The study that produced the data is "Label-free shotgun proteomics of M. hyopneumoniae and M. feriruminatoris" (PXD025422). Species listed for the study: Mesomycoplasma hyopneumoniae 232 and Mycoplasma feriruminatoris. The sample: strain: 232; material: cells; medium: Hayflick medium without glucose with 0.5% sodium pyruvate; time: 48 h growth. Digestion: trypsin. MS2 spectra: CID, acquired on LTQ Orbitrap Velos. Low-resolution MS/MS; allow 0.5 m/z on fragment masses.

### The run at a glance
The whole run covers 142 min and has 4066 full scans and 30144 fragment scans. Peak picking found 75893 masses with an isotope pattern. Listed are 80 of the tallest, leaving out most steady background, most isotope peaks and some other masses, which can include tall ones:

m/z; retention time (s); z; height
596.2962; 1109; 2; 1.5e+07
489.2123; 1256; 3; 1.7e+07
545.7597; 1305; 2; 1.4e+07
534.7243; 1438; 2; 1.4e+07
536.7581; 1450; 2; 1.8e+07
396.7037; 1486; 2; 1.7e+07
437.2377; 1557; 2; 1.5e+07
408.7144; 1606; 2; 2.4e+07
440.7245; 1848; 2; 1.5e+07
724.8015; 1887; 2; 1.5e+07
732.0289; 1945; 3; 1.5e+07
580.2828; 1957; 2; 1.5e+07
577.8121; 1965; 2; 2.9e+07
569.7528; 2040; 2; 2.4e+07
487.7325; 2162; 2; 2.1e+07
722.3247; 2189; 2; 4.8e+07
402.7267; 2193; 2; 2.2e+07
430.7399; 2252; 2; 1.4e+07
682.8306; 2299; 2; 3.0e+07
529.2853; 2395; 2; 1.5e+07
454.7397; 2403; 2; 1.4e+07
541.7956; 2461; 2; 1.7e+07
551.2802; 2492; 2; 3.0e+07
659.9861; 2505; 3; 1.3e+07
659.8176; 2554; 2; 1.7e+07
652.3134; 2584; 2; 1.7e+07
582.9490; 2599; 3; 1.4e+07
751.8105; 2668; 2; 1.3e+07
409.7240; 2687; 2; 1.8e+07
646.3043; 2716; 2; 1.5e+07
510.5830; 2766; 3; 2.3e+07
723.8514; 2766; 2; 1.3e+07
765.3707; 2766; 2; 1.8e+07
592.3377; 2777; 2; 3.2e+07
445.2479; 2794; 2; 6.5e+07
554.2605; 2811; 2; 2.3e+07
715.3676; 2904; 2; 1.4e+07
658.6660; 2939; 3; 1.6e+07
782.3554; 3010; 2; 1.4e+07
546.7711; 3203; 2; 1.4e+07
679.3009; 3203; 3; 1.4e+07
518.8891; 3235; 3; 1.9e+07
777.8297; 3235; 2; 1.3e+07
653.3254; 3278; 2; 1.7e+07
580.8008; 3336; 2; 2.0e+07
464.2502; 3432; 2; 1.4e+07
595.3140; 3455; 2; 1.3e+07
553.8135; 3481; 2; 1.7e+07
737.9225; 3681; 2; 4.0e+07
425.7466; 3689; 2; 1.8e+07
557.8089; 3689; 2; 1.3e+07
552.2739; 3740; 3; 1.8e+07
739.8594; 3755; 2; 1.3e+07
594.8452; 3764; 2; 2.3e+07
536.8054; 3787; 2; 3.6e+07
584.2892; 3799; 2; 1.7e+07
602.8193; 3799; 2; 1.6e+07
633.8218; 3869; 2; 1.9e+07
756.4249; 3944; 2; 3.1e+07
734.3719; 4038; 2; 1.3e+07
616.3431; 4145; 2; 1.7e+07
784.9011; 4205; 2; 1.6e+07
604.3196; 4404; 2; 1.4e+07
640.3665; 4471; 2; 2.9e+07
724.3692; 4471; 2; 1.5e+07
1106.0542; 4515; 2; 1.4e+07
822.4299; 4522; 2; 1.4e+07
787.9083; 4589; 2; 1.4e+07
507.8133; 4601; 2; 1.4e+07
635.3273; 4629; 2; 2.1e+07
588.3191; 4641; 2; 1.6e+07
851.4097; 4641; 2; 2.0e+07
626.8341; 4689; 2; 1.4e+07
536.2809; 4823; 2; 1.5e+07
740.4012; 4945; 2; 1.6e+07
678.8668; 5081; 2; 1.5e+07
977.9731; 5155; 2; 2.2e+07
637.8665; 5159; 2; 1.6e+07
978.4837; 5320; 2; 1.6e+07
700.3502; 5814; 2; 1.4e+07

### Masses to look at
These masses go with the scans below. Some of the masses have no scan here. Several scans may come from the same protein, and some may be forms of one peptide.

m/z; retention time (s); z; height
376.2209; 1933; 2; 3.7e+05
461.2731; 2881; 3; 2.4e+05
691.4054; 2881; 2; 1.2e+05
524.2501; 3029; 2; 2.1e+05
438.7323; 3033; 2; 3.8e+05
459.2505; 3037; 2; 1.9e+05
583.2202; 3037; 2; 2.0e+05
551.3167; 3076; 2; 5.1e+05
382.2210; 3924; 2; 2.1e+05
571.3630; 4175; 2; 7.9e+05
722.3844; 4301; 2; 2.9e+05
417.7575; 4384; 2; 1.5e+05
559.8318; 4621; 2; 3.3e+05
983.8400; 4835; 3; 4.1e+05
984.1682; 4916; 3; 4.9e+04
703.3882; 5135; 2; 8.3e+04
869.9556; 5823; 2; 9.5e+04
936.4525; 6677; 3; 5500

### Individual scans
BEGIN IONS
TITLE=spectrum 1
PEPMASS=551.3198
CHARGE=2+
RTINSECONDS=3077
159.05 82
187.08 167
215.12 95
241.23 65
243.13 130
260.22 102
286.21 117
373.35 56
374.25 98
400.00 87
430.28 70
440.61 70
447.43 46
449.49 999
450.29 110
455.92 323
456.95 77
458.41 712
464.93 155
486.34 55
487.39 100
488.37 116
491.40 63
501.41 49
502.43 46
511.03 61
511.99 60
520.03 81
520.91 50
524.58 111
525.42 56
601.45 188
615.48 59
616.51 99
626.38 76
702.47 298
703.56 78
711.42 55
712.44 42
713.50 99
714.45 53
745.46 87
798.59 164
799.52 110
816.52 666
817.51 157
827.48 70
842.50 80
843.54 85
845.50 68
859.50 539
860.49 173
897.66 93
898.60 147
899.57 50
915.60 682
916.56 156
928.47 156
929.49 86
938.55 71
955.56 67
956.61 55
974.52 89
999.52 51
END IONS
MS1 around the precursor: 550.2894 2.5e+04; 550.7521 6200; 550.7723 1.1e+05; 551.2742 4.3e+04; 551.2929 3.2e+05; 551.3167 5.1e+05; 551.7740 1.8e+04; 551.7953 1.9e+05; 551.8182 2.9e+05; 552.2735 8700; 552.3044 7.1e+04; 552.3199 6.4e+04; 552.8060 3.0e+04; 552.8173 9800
Proposed peptide: SVVNTNLNIK
How sure: 90%
Ions assigned: [(449.49, "y8-H2O++"), (458.41, "y8++"), (915.60, "y8+"), (816.52, "y7+"), (702.47, "y6+"), (601.45, "y5+"), (187.08, "b2+"), (817.51, "y7+ M+1"), (916.56, "y8+ M+1"), (898.60, "y8-NH3+"), (243.13, "y2-NH3+"), (286.21, "b3+"), (260.22, "y2+"), (487.39, "y4+"), (374.25, "y3+"), (159.05, "a2+"), (842.50, "b8+"), (703.56, "y6+ M+1"), (938.55, "b9-NH3+"), (955.56, "b9+"), (615.48, "b6+"), (711.42, "b7-NH3+"), (899.57, "y8-NH3+ M+1"), (501.41, "b5+")]

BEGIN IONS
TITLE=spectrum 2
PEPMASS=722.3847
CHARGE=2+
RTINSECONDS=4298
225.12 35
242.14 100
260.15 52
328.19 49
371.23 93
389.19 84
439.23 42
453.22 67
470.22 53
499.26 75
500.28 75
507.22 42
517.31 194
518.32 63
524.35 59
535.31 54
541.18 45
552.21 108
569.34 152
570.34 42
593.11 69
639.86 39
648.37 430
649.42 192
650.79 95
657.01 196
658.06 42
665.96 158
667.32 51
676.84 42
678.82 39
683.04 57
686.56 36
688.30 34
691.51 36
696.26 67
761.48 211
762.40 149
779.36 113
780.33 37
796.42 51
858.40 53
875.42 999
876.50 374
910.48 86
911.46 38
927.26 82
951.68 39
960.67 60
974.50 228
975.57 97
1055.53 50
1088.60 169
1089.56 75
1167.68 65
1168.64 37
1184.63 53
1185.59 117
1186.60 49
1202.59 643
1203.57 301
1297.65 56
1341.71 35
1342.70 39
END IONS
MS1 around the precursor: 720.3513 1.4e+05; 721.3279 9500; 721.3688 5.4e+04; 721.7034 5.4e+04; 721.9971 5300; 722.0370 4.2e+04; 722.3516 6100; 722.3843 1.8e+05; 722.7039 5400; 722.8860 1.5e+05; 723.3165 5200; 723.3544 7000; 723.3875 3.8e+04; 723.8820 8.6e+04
Proposed peptide: LQNNVNLMQELK
How sure: 99%
Ions assigned: [(875.42, "y7+"), (1202.59, "y10+"), (648.37, "y5+"), (876.50, "y7+ M+1"), (1203.57, "y10+ M+1"), (974.50, "y8+"), (761.48, "y6+"), (657.01, "y11-H2O++"), (517.31, "y4+"), (649.42, "y5+ M+1"), (1088.60, "y9+"), (665.96, "y11++"), (569.34, "b5+"), (1185.59, "y10-NH3+"), (779.36, "b7-NH3+"), (552.21, "b5-NH3+"), (242.14, "b2+"), (975.57, "y8+ M+1"), (371.23, "y3-H2O+"), (910.48, "b8-NH3+"), (389.19, "y3+"), (500.28, "y4-NH3+"), (499.26, "y4-H2O+"), (1089.56, "y9+ M+1"), (453.22, "b4-NH3+"), (1167.68, "b10-NH3+"), (518.32, "y4+ M+1"), (1297.65, "b11+"), (470.22, "b4+"), (858.40, "y7-NH3+"), (260.15, "y2+"), (796.42, "b7+"), (1055.53, "b9+"), (328.19, "a3+"), (1186.60, "y10-NH3+ M+1"), (570.34, "b5+ M+1"), (911.46, "b8-NH3+ M+1"), (780.33, "b7-NH3+ M+1"), (1168.64, "b10-NH3+ M+1"), (225.12, "b2-NH3+")]

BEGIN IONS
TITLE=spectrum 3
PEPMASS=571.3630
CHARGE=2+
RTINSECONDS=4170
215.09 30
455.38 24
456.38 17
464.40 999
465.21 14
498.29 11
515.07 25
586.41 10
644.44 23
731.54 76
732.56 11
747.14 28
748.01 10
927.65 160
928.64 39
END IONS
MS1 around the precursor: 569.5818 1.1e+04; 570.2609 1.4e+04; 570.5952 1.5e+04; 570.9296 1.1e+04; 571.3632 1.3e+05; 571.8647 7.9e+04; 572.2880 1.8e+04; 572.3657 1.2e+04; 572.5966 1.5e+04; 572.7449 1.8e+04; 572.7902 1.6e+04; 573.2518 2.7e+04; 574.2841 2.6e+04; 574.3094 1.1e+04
Proposed peptide: ITPVSGIILTK
How sure: 90%
Ions assigned: [(464.40, "y9++"), (927.65, "y9+"), (731.54, "y7+"), (928.64, "y9+ M+1"), (215.09, "b2+"), (515.07, "y10++"), (455.38, "y9-H2O++"), (644.44, "y6+"), (732.56, "y7+ M+1"), (498.29, "b5+")]

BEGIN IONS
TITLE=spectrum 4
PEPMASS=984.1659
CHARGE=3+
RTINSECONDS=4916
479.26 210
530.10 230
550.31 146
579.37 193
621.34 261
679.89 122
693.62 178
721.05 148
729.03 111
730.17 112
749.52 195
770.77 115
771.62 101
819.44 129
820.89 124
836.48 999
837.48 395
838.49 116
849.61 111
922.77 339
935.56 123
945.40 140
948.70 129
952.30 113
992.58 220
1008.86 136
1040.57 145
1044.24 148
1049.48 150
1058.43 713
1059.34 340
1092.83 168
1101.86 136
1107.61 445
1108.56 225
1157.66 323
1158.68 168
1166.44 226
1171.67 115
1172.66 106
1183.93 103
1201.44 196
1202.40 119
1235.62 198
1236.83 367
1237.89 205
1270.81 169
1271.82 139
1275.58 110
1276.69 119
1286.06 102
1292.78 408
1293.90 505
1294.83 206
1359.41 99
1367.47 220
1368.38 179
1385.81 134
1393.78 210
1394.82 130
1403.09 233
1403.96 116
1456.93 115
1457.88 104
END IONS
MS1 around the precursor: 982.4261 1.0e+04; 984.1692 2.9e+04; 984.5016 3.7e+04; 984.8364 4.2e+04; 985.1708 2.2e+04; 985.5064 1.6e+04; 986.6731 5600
Proposed peptide: VPNAPHESLLVIDATTGQN[+0.9840]GVSQAANFAK
How sure: 98%
Ions assigned: [(836.48, "y8+"), (1058.43, "b21++"), (1293.90, "b26++"), (1107.61, "y11+"), (1292.78, "y13+"), (837.48, "y8+ M+1"), (1236.83, "y24++ or b25++"), (922.77, "b18++"), (1157.66, "b11+"), (621.34, "y6+"), (530.10, "b10++"), (1108.56, "y11+ M+1"), (1367.47, "b27++"), (992.58, "y10+"), (479.26, "y4+ or b5+"), (1393.78, "y14+ or b28-H2O++"), (1235.62, "y12+"), (1201.44, "b24++"), (749.52, "y7+"), (579.37, "b11++"), (693.62, "b13++"), (1270.81, "b12+"), (1158.68, "b11+ M+1"), (550.31, "y5+"), (1040.57, "b10-H2O+"), (1271.82, "b12+ M+1"), (1008.86, "b20++"), (1101.86, "b22++"), (1385.81, "b13+"), (819.44, "y8-NH3+"), (935.56, "y9+"), (1456.93, "b14+"), (729.03, "b14++"), (849.61, "b17-H2O++"), (1457.88, "b14+ M+1")]

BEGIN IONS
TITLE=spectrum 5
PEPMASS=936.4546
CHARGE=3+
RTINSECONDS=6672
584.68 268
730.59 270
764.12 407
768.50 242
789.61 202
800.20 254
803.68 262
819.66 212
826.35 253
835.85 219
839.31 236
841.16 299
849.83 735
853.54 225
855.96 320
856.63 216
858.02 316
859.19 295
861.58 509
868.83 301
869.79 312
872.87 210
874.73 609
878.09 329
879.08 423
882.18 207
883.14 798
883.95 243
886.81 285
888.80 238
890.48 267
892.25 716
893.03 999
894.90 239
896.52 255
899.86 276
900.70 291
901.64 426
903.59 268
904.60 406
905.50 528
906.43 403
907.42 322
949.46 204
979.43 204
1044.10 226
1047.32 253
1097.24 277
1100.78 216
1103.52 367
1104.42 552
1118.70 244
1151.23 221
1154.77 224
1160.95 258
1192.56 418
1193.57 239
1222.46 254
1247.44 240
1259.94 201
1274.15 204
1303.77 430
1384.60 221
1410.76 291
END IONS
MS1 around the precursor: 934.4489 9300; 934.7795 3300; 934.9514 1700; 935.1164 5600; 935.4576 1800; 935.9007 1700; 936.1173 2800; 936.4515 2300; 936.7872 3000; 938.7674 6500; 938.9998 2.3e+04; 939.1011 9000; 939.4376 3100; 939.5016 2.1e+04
Proposed peptide: none found

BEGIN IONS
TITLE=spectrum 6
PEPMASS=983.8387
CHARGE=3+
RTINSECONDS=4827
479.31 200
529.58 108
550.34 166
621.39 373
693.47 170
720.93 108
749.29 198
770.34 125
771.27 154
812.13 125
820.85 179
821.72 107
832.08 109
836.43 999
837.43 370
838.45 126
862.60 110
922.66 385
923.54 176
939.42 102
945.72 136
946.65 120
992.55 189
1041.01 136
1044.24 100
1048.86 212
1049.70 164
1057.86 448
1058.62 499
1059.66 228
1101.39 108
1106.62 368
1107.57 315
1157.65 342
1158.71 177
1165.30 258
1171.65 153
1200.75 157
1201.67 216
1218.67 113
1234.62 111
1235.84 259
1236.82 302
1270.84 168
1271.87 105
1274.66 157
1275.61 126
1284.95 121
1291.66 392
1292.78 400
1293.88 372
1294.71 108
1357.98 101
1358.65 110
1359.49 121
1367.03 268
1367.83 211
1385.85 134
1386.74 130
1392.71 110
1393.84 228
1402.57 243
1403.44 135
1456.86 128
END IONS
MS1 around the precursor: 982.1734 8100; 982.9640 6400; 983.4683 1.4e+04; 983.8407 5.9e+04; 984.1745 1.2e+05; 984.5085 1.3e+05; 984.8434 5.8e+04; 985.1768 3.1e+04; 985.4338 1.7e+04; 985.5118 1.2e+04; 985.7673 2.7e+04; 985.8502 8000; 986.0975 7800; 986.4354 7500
Against scan 4, the neutral mass is about 0.98 Da lighter. The peaks in common include that scan's b18++, b22++, b27++, y5+, y6+, y7+, y8+ and y10+.
Proposed peptide: VPNAPHESLLVIDATTGQNGVSQAANFAK
How sure: 99%
Ions assigned: [(836.43, "y8+"), (1058.62, "b10+"), (1057.86, "b21++"), (1291.66, "y13+"), (922.66, "b18++"), (621.39, "y6+"), (837.43, "y8+ M+1"), (1106.62, "y11+"), (1157.65, "b11+"), (1107.57, "y11+ M+1"), (1367.03, "b27++"), (1165.30, "b23++"), (1402.57, "b28++"), (479.31, "y4+ or b5+"), (749.29, "y7+"), (992.55, "y10+"), (1158.71, "b11+ M+1"), (693.47, "b13++"), (1270.84, "b12+"), (550.34, "y5+"), (1200.75, "b24++"), (1274.66, "y13-NH3+"), (1385.85, "b13+"), (1386.74, "b13+ M+1"), (1456.86, "b14+"), (1275.61, "y13-NH3+ M+1"), (1234.62, "y12+"), (1392.71, "y14+"), (1101.39, "b22++"), (1271.87, "b12+ M+1")]

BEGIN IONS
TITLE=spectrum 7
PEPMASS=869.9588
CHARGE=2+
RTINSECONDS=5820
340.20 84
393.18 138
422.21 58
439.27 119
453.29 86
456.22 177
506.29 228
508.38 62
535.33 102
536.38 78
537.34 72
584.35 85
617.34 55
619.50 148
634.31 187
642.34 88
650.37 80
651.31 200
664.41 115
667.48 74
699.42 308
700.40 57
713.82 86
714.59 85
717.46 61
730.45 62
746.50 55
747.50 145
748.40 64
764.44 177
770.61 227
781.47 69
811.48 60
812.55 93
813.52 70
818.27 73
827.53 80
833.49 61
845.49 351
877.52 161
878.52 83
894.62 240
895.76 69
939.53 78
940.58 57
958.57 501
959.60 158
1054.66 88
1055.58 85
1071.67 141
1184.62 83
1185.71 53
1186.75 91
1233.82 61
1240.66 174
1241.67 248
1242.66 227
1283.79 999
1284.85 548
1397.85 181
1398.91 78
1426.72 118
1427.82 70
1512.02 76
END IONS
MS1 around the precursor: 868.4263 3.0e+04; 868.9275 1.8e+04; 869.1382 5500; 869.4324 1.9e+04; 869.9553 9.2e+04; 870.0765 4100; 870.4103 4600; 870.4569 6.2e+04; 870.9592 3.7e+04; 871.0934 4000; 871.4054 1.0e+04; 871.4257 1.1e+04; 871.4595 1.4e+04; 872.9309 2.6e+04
Proposed peptide: NLNNPDLIPEIIMDK
How sure: 99%
Ions assigned: [(1283.79, "y11+"), (1284.85, "y11+ M+1"), (958.57, "y8+"), (845.49, "y7+"), (699.42, "y12++"), (894.62, "b8+"), (506.29, "y4+"), (651.31, "b6-NH3+"), (1397.85, "y12+"), (456.22, "b4+"), (764.44, "b7-NH3+"), (877.52, "b8-NH3+"), (959.60, "y8+ M+1"), (619.50, "y5+"), (747.50, "y13-H2O++"), (1071.67, "y9+"), (393.18, "y3+"), (439.27, "b4-NH3+"), (535.33, "b5-H2O+"), (1186.75, "y10+"), (642.34, "y11++"), (1054.66, "y9-NH3+"), (878.52, "b8-NH3+ M+1"), (650.37, "b6-H2O+"), (827.53, "y7-H2O+"), (1398.91, "y12+ M+1"), (781.47, "b7+"), (895.76, "b8+ M+1"), (748.40, "y6+"), (730.45, "y6-H2O+"), (1233.82, "b11+")]

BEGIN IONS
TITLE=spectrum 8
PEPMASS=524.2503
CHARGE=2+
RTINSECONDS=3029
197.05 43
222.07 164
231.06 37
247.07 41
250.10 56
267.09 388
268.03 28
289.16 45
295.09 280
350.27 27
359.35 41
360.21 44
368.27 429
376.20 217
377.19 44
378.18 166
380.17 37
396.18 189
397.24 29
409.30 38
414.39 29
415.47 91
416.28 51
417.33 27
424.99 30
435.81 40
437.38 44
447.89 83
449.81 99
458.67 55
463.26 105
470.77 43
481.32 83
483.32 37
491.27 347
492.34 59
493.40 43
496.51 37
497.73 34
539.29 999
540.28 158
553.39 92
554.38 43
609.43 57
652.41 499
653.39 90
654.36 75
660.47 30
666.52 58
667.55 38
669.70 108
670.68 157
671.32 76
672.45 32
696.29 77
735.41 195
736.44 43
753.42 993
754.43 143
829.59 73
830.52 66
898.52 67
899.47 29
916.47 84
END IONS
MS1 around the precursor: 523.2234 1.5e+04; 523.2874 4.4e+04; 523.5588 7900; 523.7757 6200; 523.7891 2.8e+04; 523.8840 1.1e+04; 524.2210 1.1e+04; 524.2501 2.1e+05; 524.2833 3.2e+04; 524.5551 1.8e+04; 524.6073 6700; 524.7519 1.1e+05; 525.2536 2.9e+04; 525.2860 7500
Proposed peptide: MYTIYSNR
How sure: 99%
Ions assigned: [(539.29, "y4+"), (753.42, "y6+"), (652.41, "y5+"), (368.27, "a3+"), (267.09, "a2+"), (491.27, "b4-H2O+"), (295.09, "b2+"), (376.20, "y3+"), (735.41, "y6-H2O+"), (396.18, "b3+"), (378.18, "b3-H2O+"), (540.28, "y4+ M+1"), (754.43, "y6+ M+1"), (449.81, "y7-H2O++"), (653.39, "y5+ M+1"), (916.47, "y7+"), (898.52, "y7-H2O+"), (492.34, "b4-H2O+ M+1"), (289.16, "y2+"), (397.24, "b3+ M+1")]

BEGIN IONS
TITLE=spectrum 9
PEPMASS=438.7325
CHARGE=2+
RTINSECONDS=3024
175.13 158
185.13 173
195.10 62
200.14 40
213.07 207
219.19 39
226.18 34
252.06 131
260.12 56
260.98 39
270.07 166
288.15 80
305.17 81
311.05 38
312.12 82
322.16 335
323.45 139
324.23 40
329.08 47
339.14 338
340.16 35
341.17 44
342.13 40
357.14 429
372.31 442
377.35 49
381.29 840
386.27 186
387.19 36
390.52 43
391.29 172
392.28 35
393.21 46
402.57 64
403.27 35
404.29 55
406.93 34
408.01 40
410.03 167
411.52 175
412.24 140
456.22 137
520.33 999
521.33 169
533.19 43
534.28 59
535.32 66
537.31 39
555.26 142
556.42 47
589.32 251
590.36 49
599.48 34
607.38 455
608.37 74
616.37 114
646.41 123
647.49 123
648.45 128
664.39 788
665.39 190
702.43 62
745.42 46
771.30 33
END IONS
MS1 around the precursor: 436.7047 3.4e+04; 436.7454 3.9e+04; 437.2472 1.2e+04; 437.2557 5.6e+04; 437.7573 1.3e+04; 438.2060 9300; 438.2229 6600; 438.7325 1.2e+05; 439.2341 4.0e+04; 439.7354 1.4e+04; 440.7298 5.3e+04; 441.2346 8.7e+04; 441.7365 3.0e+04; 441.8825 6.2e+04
Proposed peptide: DPGSVVFR
How sure: 99%
Ions assigned: [(520.33, "y4+"), (381.29, "y7++"), (664.39, "y6+"), (607.38, "y5+"), (357.14, "b4+"), (339.14, "b4-H2O+"), (322.16, "y2+"), (589.32, "y5-H2O+"), (213.07, "b2+"), (665.39, "y6+ M+1"), (185.13, "a2+"), (521.33, "y4+ M+1"), (270.07, "b3+"), (175.13, "y1+"), (555.26, "b6+"), (456.22, "b5+"), (252.06, "b3-H2O+"), (646.41, "y6-H2O+"), (305.17, "y2-NH3+"), (608.37, "y5+ M+1"), (195.10, "b2-H2O+"), (702.43, "b7+"), (404.29, "y3-NH3+"), (556.42, "b6+ M+1"), (537.31, "b6-H2O+"), (403.27, "y3-H2O+")]

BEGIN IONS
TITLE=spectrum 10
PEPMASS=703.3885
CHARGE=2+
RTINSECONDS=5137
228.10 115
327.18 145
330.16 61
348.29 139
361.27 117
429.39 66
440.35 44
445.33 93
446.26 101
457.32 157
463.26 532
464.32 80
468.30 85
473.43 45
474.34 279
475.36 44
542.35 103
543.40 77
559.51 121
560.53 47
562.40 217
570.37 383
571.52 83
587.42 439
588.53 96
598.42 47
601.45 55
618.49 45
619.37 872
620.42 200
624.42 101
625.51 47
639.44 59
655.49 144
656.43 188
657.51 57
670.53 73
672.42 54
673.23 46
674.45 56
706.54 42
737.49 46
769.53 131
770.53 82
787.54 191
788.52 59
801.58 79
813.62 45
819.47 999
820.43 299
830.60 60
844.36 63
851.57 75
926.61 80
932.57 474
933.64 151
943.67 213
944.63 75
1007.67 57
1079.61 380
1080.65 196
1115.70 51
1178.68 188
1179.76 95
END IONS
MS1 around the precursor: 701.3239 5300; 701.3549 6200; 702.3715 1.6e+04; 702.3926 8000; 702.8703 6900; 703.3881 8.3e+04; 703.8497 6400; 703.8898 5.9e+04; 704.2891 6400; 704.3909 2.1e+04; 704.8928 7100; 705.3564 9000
Proposed peptide: INVFLISGVN[+0.9840]GSGK
How sure: 85%
Other candidates: INVFLSIGVN[+0.9840]GSGK (10%)
The peaks leave doubt about the order of one residue pair.
Ions assigned, assuming the first: [(819.47, "y9+"), (619.37, "y7+"), (463.26, "y5+"), (932.57, "y10+"), (587.42, "b5+"), (570.37, "b5-NH3+"), (1079.61, "y11+"), (820.43, "y9+ M+1"), (474.34, "b4+"), (562.40, "y6+"), (943.67, "b9+"), (620.42, "y7+ M+1"), (1080.65, "y11+ M+1"), (787.54, "b7+"), (1178.68, "y12+"), (457.32, "b4-NH3+"), (933.64, "y10+ M+1"), (327.18, "b3+"), (348.29, "y4+"), (769.53, "b7-H2O+"), (559.51, "a5+"), (228.10, "b2+"), (446.26, "y5-NH3+ or a4+"), (588.53, "b5+ M+1"), (1179.76, "y12+ M+1"), (445.33, "y5-H2O+"), (571.52, "b5-NH3+ M+1"), (464.32, "y5+ M+1"), (926.61, "b9-NH3+"), (801.58, "y9-H2O+"), (944.63, "b9+ M+1"), (330.16, "y4-H2O+"), (788.52, "b7+ M+1"), (601.45, "y7-H2O+"), (672.42, "a6+"), (1115.70, "b11+"), (475.36, "b4+ M+1"), (706.54, "y8+")]

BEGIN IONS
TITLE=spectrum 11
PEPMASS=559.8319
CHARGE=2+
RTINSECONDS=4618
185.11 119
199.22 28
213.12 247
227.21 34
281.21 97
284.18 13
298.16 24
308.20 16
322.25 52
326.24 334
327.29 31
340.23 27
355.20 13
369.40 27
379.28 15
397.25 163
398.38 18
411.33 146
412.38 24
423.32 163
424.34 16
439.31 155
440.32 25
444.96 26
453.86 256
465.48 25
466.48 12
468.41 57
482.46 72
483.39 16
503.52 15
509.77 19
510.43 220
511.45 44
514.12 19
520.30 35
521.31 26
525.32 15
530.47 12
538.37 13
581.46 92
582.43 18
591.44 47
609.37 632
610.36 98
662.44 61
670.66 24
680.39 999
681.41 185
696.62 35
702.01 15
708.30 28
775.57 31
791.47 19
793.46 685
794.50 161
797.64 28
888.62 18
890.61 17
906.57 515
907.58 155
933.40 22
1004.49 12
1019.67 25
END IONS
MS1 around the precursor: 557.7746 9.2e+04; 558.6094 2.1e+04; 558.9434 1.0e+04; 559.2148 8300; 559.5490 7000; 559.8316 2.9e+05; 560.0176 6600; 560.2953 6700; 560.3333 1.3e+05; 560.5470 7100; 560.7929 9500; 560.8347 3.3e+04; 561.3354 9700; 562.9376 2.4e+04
Proposed peptide: VLIIAADTFR
How sure: 99%
Ions assigned: [(680.39, "y6+"), (793.46, "y7+"), (609.37, "y5+"), (906.57, "y8+"), (326.24, "b3+"), (453.86, "y8++"), (213.12, "b2+"), (510.43, "b5+"), (681.41, "y6+ M+1"), (397.25, "y7++"), (423.32, "y3+"), (794.50, "y7+ M+1"), (439.31, "b4+"), (907.58, "y8+ M+1"), (411.33, "a4+"), (185.11, "a2+"), (610.36, "y5+ M+1"), (581.46, "b6+"), (482.46, "a5+"), (662.44, "y6-H2O+"), (322.25, "y2+"), (591.44, "y5-H2O+"), (511.45, "b5+ M+1"), (696.62, "b7+"), (520.30, "y4-H2O+"), (775.57, "y7-H2O+"), (797.64, "b8+"), (440.32, "b4+ M+1"), (1019.67, "y9+"), (298.16, "a3+"), (582.43, "b6+ M+1"), (424.34, "y3+ M+1")]

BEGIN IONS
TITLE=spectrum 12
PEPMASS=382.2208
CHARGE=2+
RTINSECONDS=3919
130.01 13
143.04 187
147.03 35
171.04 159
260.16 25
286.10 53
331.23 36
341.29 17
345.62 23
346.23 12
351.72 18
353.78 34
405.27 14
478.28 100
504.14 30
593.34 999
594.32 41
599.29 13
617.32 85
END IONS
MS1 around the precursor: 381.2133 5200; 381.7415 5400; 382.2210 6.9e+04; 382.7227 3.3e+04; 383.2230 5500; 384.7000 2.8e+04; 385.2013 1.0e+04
Proposed peptide: GLDFAIK
How sure: 99%
Ions assigned: [(593.34, "y5+"), (143.04, "a2+"), (171.04, "b2+"), (478.28, "y4+"), (617.32, "b6+"), (286.10, "b3+"), (594.32, "y5+ M+1"), (331.23, "y3+"), (147.03, "y1+"), (353.78, "y6++"), (504.14, "b5+"), (260.16, "y2+"), (599.29, "b6-H2O+")]

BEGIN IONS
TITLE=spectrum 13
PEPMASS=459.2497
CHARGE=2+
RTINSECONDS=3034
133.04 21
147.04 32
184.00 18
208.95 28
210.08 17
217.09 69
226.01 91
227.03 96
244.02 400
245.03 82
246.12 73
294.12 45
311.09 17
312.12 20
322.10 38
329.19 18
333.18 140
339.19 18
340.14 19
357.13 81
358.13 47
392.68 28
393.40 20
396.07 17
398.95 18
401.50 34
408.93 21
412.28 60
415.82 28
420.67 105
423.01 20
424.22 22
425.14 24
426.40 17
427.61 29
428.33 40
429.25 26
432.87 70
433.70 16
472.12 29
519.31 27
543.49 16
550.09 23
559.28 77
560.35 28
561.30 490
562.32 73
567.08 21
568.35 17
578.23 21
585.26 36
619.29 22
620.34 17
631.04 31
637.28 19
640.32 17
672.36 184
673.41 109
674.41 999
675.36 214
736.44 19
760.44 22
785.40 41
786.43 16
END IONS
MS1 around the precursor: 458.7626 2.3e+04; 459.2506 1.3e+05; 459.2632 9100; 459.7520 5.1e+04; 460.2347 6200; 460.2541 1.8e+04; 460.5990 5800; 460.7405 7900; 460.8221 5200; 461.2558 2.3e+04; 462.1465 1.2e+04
Proposed peptide: DQLDISVK
How sure: 98%
Ions assigned: [(674.41, "y6+"), (561.30, "y5+"), (244.02, "b2+"), (675.36, "y6+ M+1"), (672.36, "b6+"), (333.18, "y3+"), (227.03, "b2-NH3+"), (226.01, "b2-H2O+"), (357.13, "b3+"), (246.12, "y2+"), (562.32, "y5+ M+1"), (785.40, "y7-NH3+"), (428.33, "y4-H2O+"), (585.26, "b5+"), (147.04, "y1+"), (472.12, "b4+"), (786.43, "y7-NH3+ M+1")]

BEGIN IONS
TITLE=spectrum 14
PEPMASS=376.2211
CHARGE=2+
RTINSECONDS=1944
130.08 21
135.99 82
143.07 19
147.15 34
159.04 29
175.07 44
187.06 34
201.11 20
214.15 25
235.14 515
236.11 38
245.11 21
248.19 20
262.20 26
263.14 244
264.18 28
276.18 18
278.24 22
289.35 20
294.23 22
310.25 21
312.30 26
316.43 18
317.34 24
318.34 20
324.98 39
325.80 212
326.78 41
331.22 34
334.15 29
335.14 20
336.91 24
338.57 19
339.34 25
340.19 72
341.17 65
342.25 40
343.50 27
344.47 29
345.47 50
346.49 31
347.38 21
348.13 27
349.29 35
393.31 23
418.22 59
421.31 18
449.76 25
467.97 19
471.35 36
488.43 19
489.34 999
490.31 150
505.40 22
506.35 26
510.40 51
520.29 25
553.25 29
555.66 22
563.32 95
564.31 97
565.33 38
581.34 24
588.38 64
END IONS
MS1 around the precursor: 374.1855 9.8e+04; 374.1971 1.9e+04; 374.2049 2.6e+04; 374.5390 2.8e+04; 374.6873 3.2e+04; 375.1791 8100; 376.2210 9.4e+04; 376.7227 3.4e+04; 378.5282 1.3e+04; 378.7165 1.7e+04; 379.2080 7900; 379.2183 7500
Proposed peptide: YVAGLTK
How sure: 55%
Ions assigned: [(489.34, "y5+"), (235.14, "a2+"), (263.14, "b2+"), (490.31, "y5+ M+1"), (588.38, "y6+"), (418.22, "y4+"), (147.15, "y1+"), (334.15, "b3+"), (245.11, "b2-H2O+"), (130.08, "y1-NH3+"), (248.19, "y2+")]

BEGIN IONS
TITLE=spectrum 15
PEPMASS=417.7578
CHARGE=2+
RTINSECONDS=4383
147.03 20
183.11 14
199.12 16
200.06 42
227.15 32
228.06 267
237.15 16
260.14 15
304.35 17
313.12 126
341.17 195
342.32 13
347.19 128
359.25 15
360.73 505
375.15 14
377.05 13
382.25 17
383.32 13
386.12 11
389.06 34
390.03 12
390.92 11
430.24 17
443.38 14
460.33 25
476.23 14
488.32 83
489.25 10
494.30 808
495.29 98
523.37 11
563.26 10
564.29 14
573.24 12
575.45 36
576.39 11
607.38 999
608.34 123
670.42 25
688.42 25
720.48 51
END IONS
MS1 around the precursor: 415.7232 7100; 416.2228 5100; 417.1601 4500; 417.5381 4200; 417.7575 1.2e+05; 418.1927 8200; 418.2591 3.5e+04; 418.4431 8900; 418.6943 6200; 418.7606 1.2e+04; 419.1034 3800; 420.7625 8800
Proposed peptide: GGIIFSIK
How sure: 98%
Ions assigned: [(607.38, "y5+"), (494.30, "y4+"), (360.73, "y6++"), (228.06, "b3+"), (341.17, "b4+"), (347.19, "y3+"), (608.34, "y5+ M+1"), (495.29, "y4+ M+1"), (488.32, "b5+"), (720.48, "y6+"), (200.06, "a3+"), (575.45, "b6+"), (460.33, "a5+"), (688.42, "b7+"), (670.42, "b7-H2O+"), (576.39, "b6+ M+1"), (489.25, "b5+ M+1")]

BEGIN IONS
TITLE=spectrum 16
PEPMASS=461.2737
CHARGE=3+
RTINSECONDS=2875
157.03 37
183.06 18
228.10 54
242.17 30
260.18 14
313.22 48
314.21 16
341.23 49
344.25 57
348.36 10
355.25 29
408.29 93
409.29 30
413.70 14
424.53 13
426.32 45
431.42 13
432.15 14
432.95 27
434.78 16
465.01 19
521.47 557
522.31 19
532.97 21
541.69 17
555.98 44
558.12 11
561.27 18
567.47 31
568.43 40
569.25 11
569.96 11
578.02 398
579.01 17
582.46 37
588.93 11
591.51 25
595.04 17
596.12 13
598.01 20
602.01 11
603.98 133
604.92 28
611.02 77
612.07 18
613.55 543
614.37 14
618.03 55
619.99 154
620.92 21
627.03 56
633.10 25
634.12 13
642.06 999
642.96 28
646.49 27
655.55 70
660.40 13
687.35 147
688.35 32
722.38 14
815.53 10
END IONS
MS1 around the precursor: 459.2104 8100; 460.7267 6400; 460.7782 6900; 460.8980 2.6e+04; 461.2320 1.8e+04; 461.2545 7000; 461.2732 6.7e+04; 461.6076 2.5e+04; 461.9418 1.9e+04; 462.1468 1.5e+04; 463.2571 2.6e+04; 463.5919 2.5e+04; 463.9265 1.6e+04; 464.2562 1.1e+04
Proposed peptide: VGALILKPEANEK
How sure: 99%
Ions assigned: [(642.06, "y12++"), (521.47, "y9++"), (613.55, "y11++"), (578.02, "y10++"), (687.35, "y6+"), (408.29, "y7++"), (344.25, "y6++"), (228.10, "b3+"), (341.23, "b4+"), (313.22, "a4+"), (426.32, "a5+"), (157.03, "b2+"), (688.35, "y6+ M+1"), (567.47, "b6+")]

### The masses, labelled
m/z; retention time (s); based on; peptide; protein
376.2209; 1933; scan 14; YVAGLTK (uncertain); ftsY, if the peptide is right
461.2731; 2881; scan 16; VGALILKPEANEK; ftsY
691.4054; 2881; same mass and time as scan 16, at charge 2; VGALILKPEANEK; ftsY
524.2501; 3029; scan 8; MYTIYSNR; ftsY
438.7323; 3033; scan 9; DPGSVVFR; ftsY
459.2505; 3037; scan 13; DQLDISVK; ftsY
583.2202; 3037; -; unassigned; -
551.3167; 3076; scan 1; SVVNTNLNIK; ftsY
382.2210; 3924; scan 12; GLDFAIK; ftsY
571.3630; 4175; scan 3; ITPVSGIILTK; ftsY
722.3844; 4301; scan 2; LQNNVNLMQELK; ftsY
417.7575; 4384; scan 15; GGIIFSIK; ftsY
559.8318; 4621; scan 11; VLIIAADTFR; ftsY
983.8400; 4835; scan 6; VPNAPHESLLVIDATTGQNGVSQAANFAK; ftsY
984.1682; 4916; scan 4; VPNAPHESLLVIDATTGQN[+0.9840]GVSQAANFAK; ftsY
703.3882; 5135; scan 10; INVFLISGVN[+0.9840]GSGK; ftsY
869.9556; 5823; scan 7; NLNNPDLIPEIIMDK; ftsY
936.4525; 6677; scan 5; unassigned; -

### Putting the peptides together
- Scans 1, 2, 3, 4, 6, 7, 8, 9, 10, 11, 12, 13, 15 and 16: 13 peptides of Signal recognition particle receptor FtsY (ftsY, Q602E2, Mesomycoplasma hyopneumoniae). These scans cover residues 87-119, 123-136, 154-163, 177-204, 218-229, 239-278 and 285-300 of its 333 residues. Scan 14 may belong here too.